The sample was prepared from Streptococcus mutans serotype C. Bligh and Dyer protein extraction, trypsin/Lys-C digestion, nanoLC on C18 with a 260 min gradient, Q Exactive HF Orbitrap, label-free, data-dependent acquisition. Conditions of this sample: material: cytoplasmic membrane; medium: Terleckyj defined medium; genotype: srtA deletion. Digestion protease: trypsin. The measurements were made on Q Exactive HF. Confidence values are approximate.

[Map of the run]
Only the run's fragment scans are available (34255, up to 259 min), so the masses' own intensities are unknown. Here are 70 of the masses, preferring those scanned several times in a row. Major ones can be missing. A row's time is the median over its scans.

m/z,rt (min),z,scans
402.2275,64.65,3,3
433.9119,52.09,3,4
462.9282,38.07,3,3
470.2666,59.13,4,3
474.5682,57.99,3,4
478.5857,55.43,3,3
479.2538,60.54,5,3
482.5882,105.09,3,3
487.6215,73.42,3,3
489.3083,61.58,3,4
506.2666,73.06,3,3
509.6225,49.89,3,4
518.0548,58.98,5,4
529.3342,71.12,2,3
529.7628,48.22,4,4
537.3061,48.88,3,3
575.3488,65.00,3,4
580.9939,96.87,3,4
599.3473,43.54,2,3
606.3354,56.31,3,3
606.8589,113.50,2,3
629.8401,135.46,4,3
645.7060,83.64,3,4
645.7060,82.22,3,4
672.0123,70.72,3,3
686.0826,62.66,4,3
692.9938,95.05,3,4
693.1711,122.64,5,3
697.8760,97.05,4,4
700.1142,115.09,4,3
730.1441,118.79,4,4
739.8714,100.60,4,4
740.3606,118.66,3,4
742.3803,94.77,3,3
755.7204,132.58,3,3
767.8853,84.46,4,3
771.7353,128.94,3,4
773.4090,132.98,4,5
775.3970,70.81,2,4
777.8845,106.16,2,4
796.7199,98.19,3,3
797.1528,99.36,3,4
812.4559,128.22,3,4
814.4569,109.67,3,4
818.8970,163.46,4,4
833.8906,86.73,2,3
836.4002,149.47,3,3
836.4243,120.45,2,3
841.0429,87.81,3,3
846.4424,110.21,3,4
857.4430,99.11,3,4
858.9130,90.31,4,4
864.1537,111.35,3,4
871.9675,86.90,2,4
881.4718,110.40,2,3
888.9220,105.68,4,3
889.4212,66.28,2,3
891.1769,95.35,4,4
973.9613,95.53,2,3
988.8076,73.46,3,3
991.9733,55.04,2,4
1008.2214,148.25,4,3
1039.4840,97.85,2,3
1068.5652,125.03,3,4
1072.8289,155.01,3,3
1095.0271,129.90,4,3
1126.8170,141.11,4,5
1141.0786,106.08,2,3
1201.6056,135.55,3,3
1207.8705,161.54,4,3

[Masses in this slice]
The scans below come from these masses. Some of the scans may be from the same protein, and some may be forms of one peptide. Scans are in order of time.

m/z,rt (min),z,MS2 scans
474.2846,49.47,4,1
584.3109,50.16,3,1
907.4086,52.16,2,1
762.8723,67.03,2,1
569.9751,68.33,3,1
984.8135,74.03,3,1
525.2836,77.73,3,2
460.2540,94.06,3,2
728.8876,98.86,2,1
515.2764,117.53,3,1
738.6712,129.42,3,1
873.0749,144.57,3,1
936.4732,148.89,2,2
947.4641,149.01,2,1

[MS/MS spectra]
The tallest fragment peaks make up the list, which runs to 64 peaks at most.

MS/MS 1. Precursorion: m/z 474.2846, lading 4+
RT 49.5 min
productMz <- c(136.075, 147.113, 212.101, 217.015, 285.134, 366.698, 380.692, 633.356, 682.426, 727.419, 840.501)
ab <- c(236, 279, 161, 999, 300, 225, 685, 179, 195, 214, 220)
Best candidate: ILREGLSTAIIGRPNVGK
Probability: 0.60
Close rivals: -
Peak annotations: 147.113 = y1, 840.501 = y8, 727.419 = y7, 682.426 = b6

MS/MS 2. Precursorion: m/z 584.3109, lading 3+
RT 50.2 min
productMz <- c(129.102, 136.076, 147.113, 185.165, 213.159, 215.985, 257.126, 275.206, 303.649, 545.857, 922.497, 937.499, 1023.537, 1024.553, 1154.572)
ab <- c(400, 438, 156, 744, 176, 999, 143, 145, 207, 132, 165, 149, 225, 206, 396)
Best candidate: VLGAAGQMTGYAAGIDKK
Probability: 0.90
Close rivals: -
Peak annotations: 185.165 = a2, 136.076 = Y immonium, 129.102 = y1-H2O, 1154.572 = y11, 1023.537 = y10, 213.159 = b2, 922.497 = y9, 147.113 = y1, 275.206 = y2, 257.126 = int(AGQ)

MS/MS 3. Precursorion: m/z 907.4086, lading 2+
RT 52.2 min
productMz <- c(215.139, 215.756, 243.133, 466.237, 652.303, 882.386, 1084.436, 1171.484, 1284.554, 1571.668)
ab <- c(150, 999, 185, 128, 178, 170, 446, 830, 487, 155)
Best candidate: IESAELSSDTEGESFGR
Probability: 0.90
Close rivals: -
Peak annotations: 1171.484 = y11, 1284.554 = y12, 1084.436 = y10, 243.133 = b2, 652.303 = y6, 882.386 = y8, 1571.668 = y15, 215.139 = a2, 466.237 = y4

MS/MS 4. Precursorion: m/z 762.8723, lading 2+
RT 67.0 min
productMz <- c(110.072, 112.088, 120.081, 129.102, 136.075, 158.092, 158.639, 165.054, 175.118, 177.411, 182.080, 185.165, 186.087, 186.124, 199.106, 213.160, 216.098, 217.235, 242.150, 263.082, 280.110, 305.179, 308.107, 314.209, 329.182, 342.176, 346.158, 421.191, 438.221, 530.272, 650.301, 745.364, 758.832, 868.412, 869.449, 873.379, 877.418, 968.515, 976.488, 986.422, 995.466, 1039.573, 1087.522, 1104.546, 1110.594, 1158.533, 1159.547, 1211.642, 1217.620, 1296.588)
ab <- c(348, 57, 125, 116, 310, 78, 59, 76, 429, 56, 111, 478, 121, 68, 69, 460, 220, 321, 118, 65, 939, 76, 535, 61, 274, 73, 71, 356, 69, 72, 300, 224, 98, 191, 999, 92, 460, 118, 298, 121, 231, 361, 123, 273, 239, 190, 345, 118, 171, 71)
Best candidate: C(+57.02)FLQVNISEEASK
Probability: 0.99
Close rivals: -
Peak annotations: 280.110 = a2, 308.107 = b2, 877.418 = y8, 421.191 = b3, 650.301 = y6, 976.488 = y9, 1104.546 = y10, 745.364 = y7-H2O, 1217.620 = y11, 120.081 = F immonium, 1087.522 = y10-NH3, 129.102 = y1-H2O, 305.179 = y3, 342.176 = int(QVN)

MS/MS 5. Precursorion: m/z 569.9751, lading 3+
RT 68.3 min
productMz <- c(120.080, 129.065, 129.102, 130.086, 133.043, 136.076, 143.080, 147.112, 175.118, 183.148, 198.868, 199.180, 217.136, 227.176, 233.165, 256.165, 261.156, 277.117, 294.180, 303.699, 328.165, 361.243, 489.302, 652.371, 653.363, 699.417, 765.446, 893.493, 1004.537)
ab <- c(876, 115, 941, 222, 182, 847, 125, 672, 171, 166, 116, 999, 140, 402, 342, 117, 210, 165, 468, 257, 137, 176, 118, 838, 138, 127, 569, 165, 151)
Best candidate: ILAAASC(+57.02)QQLYQTLK
Probability: 0.99
Close rivals: -
Peak annotations: 199.180 = a2, 129.102 = y1-H2O, 136.076 = Y immonium, 652.371 = y5, 147.112 = y1, 765.446 = y6, 227.176 = b2, 130.086 = y1-NH3, 133.043 = C(cam) immonium, 361.243 = y3, 1004.537 = y8-NH3, 143.080 = int(AA), 489.302 = y4, 256.165 = int(LAA)

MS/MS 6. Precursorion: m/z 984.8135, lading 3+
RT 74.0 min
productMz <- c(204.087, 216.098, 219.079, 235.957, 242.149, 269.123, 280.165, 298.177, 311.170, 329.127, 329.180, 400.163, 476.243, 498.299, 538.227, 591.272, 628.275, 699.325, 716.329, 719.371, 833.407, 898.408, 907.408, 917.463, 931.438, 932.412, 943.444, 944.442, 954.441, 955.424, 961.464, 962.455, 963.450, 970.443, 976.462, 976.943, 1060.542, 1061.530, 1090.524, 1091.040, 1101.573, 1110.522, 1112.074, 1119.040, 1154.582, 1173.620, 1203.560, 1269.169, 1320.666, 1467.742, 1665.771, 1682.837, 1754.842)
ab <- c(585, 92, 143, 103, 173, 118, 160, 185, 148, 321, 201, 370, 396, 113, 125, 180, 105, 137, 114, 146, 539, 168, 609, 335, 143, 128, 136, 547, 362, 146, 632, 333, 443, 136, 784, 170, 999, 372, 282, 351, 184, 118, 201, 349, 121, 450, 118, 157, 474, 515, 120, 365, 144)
Best candidate: GALSMANAGPNTNASQFFIVQNKDNQSK
Probability: 0.99
Close rivals: -
Peak annotations: 1060.542 = y9, 976.462 = y17-NH3++, 961.464 = y8, 944.442 = y8-NH3, 833.407 = y7, 1467.742 = y12, 1320.666 = y11, 1173.620 = y10, 476.243 = y4, 1682.837 = y14, 1119.040 = y20++, 1090.524 = y19++, 329.180 = b4, 591.272 = y5, 242.149 = b3, 311.170 = b4-H2O, 719.371 = y6, 219.079 = int(SM), 699.325 = b8-NH3, 943.444 = y8-H2O, 1154.582 = y21++, 269.123 = int(GPN), 1110.522 = y20-NH3++, 716.329 = b8, 628.275 = b7-NH3, 216.098 = int(NT)

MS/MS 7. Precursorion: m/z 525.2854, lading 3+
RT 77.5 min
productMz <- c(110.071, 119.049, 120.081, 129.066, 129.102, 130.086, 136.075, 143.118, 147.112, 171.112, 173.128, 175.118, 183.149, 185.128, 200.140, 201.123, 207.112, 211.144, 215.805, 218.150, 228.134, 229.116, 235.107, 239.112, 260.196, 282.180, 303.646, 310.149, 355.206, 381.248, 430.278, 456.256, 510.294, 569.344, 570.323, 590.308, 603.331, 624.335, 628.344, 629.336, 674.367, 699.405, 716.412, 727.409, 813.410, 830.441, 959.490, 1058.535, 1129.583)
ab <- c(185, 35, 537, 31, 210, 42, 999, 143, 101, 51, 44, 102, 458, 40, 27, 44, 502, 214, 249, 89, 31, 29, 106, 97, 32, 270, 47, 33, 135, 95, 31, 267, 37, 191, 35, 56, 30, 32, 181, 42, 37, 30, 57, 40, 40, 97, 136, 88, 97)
Best candidate: YAPLAVENFLTHAK
Probability: 0.99
Close rivals: -
Peak annotations: 136.075 = Y immonium, 120.081 = F immonium, 207.112 = a2, 183.149 = int(PL-CO), 282.180 = int(APL), 456.256 = y4, 211.144 = int(PL), 129.102 = y1-H2O, 569.344 = y5, 110.071 = H immonium, 143.118 = int(AV-CO), 959.490 = y8, 355.206 = y3, 235.107 = b2, 147.112 = y1, 1129.583 = y10, 239.112 = int(TH), 830.441 = y7, 381.248 = int(PLAV), 218.150 = y2, 716.412 = y6, 171.112 = int(AV), 201.123 = y2-NH3, 130.086 = y1-NH3, 185.128 = int(LA), 813.410 = y7-NH3, 510.294 = int(PLAVE), 310.149 = int(THA), 624.335 = int(PLAVEN), 229.116 = int(VE), 200.140 = y2-H2O

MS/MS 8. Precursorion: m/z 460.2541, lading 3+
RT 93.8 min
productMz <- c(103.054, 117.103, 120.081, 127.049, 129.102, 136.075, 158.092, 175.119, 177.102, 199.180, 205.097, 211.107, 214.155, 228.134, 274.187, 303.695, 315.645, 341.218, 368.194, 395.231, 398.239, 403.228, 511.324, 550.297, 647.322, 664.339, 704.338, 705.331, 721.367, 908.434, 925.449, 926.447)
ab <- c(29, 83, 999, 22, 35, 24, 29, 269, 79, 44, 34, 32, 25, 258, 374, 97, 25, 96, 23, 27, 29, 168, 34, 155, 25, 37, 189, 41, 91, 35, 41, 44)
Best candidate: VQLIGFGNFEVR
Probability: 0.99
Close rivals: -
Peak annotations: 120.081 = F immonium, 274.187 = y2, 175.119 = y1, 228.134 = b2, 704.338 = y6-NH3, 403.228 = y3, 550.297 = y4, 341.218 = b3, 721.367 = y6, 177.102 = int(GF-CO), 926.447 = y8 iso1, 925.449 = y8, 664.339 = y5, 908.434 = y8-NH3, 205.097 = int(GF), 511.324 = b5, 211.107 = b2-NH3, 158.092 = y1-NH3, 647.322 = y5-NH3

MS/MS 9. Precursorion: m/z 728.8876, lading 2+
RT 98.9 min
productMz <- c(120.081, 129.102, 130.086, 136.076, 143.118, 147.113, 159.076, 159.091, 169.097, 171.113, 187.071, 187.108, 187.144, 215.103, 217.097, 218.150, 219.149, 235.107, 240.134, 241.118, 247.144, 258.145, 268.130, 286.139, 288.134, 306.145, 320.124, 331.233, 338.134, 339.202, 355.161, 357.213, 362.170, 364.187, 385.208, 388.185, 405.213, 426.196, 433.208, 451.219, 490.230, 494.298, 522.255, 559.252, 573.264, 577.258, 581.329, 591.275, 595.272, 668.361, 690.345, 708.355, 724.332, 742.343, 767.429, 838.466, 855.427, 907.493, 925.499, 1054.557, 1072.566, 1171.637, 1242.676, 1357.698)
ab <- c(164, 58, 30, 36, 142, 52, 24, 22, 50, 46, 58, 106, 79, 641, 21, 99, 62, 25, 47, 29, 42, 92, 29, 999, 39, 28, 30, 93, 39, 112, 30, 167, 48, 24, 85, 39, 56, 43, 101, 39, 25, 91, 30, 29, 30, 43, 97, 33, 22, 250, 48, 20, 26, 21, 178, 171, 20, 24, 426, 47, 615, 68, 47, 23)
Best candidate: VDAVFSAVSSYLAK
Probability: 0.99
Close rivals: -
Peak annotations: 286.139 = b3, 215.103 = b2, 1072.566 = y10, 925.499 = y9, 668.361 = y6, 767.429 = y7, 838.466 = y8, 357.213 = a4, 120.081 = F immonium, 143.118 = int(AV-CO), 187.108 = a2, 433.208 = int(DAVF), 218.150 = y2, 581.329 = y5, 331.233 = y3, 258.145 = a3, 494.298 = y4, 385.208 = b4, 1171.637 = y11, 219.149 = int(VF-CO), 129.102 = y1-H2O, 187.071 = int(DA), 405.213 = int(AVFS), 147.113 = y1, 690.345 = b7, 1054.557 = y10-H2O, 1242.676 = y12, 171.113 = int(AV), 247.144 = int(VF), 451.219 = int(SSYL), 338.134 = int(SSY), 288.134 = int(FSA-H2O), 136.076 = Y immonium, 130.086 = y1-NH3, 320.124 = int(SSY-H2O), 268.130 = b3-H2O, 306.145 = int(FSA), 235.107 = int(FS), 159.076 = int(SA), 364.187 = int(SYL), 907.493 = y9-H2O, 1357.698 = y13, 217.097 = int(FS-H2O)

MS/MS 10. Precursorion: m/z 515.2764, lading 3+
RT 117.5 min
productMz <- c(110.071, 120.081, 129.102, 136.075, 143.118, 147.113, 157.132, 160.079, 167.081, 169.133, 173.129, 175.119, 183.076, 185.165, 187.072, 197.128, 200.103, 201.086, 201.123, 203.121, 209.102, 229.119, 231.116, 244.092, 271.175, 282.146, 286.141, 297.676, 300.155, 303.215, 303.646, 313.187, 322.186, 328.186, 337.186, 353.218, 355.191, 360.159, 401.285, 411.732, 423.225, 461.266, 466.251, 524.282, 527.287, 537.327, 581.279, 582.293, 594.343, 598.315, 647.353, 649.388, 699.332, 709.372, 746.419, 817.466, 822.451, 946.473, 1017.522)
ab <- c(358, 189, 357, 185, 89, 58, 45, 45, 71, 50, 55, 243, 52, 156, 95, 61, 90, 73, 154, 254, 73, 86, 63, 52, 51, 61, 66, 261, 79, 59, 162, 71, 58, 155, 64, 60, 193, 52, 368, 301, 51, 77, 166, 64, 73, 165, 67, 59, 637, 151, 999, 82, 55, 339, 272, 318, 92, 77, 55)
Best candidate: VDLAQAEAVMDLIR
Probability: 0.99
Close rivals: -
Peak annotations: 647.353 = y5, 401.285 = y3, 817.466 = y7, 746.419 = y6, 175.119 = y1, 328.186 = b3, 598.315 = b6, 527.287 = b5, 313.187 = int(LAQ), 1017.522 = y9, 360.159 = int(MDL), 271.175 = y2-NH3
Looks chimeric with: EGLMTTIHAYTGDQMVLDGPHRK [z=5] - 147.113 = y1, 187.072 = b2, 300.155 = b3, 303.215 = y2, 537.327 = y4, 594.343 = y5, 709.372 = y6, 822.451 = y7

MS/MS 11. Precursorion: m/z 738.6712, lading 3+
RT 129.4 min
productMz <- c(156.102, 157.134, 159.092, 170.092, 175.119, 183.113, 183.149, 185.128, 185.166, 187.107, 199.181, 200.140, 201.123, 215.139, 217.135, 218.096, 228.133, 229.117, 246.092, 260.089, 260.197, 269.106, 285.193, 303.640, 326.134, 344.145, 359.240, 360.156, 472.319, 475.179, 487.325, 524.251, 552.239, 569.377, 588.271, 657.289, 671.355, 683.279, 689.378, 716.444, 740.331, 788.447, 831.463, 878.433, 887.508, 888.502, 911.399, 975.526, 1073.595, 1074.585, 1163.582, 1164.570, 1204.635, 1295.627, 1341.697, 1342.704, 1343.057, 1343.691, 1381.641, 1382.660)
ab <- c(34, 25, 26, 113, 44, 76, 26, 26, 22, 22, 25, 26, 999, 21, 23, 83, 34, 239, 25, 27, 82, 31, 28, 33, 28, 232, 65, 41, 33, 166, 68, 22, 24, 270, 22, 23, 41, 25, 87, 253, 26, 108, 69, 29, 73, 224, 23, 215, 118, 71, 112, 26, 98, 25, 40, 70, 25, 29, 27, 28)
Best candidate: NMPFDDLSMGMSGDFPIAIR
Probability: 0.99
Close rivals: -
Peak annotations: 569.377 = y5, 716.444 = y6, 344.145 = int(DDL), 888.502 = y8, 975.526 = y9, 475.179 = int(PFDD), 1163.582 = y11, 218.096 = a2, 831.463 = y7, 359.240 = y3, 175.119 = y1, 360.156 = int(PFD), 472.319 = y4, 285.193 = y5++, 260.089 = int(SGD), 1381.641 = y13, 246.092 = b2

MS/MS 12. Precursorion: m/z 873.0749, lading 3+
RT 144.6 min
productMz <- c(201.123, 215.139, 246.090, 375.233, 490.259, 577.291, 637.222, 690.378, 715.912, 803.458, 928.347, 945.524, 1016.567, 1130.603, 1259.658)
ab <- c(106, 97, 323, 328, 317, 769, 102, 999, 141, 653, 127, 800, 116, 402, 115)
Best candidate: MNFDEYQSETLENAAALLSDISR
Probability: 0.99
Close rivals: -
Peak annotations: 690.378 = y6, 945.524 = y9, 577.291 = y5, 803.458 = y7, 1130.603 = y11, 375.233 = y3, 246.090 = b2, 490.259 = y4, 928.347 = b7, 1016.567 = y10, 1259.658 = y12, 201.123 = int(LS), 637.222 = b5, 215.139 = int(TL)

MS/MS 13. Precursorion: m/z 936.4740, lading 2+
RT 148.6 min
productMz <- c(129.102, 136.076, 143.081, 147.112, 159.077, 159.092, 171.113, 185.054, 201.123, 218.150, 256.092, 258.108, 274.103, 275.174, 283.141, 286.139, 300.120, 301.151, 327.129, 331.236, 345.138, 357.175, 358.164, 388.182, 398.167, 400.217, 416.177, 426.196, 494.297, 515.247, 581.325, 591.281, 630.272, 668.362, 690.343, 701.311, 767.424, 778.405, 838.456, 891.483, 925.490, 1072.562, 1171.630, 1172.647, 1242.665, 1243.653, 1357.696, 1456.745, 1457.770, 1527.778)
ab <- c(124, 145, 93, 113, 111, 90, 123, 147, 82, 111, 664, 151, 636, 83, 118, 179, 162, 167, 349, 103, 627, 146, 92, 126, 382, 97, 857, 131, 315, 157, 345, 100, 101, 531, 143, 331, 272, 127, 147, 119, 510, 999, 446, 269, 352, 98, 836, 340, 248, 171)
Compared with scan 9, this peptide measures about 415.17 Da heavier. Recurring here: scan 9's y6, y7, y8, y9, y10, y11, y12 and y13. Moved by the same mass: scan 9's b2 to 630.272 (b7 here), b3 to 701.311 (b8 here).
Best candidate: DSAAAVDAVFSAVSSYLAK
Probability: 0.99
Close rivals: -
Peak annotations: 1072.562 = y10, 416.177 = b5, 1357.696 = y13, 256.092 = b3-H2O, 274.103 = b3, 345.138 = b4, 668.362 = y6, 925.490 = y9, 1171.630 = y11, 398.167 = b5-H2O, 1242.665 = y12, 327.129 = b4-H2O, 581.325 = y5, 1456.745 = y14, 701.311 = b8, 494.297 = y4, 767.424 = y7, 286.139 = int(AVD), 1527.778 = y15, 301.151 = int(SAAA), 515.247 = b6, 838.456 = y8, 185.054 = b2-H2O, 357.175 = int(AAVD), 136.076 = Y immonium, 388.182 = a5, 129.102 = y1-H2O, 171.113 = int(AV), 147.112 = y1, 159.077 = int(SA), 218.150 = y2, 331.236 = y3, 630.272 = b7, 143.081 = int(AA), 201.123 = y2-NH3

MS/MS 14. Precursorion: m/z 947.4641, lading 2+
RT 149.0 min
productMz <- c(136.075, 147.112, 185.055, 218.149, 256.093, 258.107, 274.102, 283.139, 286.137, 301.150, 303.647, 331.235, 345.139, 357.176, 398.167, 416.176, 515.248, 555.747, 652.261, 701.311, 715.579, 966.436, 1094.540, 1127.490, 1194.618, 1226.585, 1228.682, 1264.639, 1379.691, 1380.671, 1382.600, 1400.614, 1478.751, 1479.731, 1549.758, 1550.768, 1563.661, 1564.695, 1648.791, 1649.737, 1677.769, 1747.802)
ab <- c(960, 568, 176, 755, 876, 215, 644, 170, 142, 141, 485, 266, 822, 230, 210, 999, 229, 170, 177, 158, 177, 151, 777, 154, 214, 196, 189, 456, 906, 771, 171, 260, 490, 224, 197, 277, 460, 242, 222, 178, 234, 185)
Best candidate: unassigned

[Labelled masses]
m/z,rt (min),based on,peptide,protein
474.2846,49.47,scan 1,ILREGLSTAIIGRPNVGK (uncertain),"mnmE, if the peptide is right"
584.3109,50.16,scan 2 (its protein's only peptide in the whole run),VLGAAGQMTGYAAGIDKK,Methylated-DNA--protein-cysteine methyltransferase (A0AAX1K6Z8) (rests on one peptide)
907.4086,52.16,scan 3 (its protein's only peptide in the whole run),IESAELSSDTEGESFGR,PTS transporter subunit EIIC (A0AAX1K273) (rests on one peptide)
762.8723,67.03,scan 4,C(+57.02)FLQVNISEEASK,ylmE
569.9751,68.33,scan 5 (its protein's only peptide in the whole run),ILAAASC(+57.02)QQLYQTLK,GNAT family N-acetyltransferase (A0AAX1K4A8) (rests on one peptide)
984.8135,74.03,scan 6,GALSMANAGPNTNASQFFIVQNKDNQSK,Peptidyl-prolyl cis-trans isomerase (Q8DSX6)
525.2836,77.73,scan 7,YAPLAVENFLTHAK,Peptidyl-prolyl cis-trans isomerase (Q8DSX6)
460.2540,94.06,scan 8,VQLIGFGNFEVR,hup
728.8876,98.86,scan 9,VDAVFSAVSSYLAK,hup
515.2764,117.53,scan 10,VDLAQAEAVMDLIR,mnmE
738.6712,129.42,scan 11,NMPFDDLSMGMSGDFPIAIR,ylmE
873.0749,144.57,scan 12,MNFDEYQSETLENAAALLSDISR,Cystathionine beta-lyase (Q8DT89)
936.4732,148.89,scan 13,DSAAAVDAVFSAVSSYLAK,hup
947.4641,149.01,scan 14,no label,-

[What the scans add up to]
- Scans 4 and 11: 2 peptides of Pyridoxal phosphate homeostasis protein (ylmE, Q8DVD8). These scans cover residues 118-130 and 190-209 of its 223 residues.
- Scans 6 and 7: 2 peptides of Peptidyl-prolyl cis-trans isomerase (SMU_1631, Q8DSX6). These scans cover residues 83-96 and 156-183 of its 258 residues.
- Scans 8, 9 and 13: 3 peptides of DNA-binding protein HU (hup, Q9XB21). These scans cover residues 21-39 and 43-54 of its 91 residues.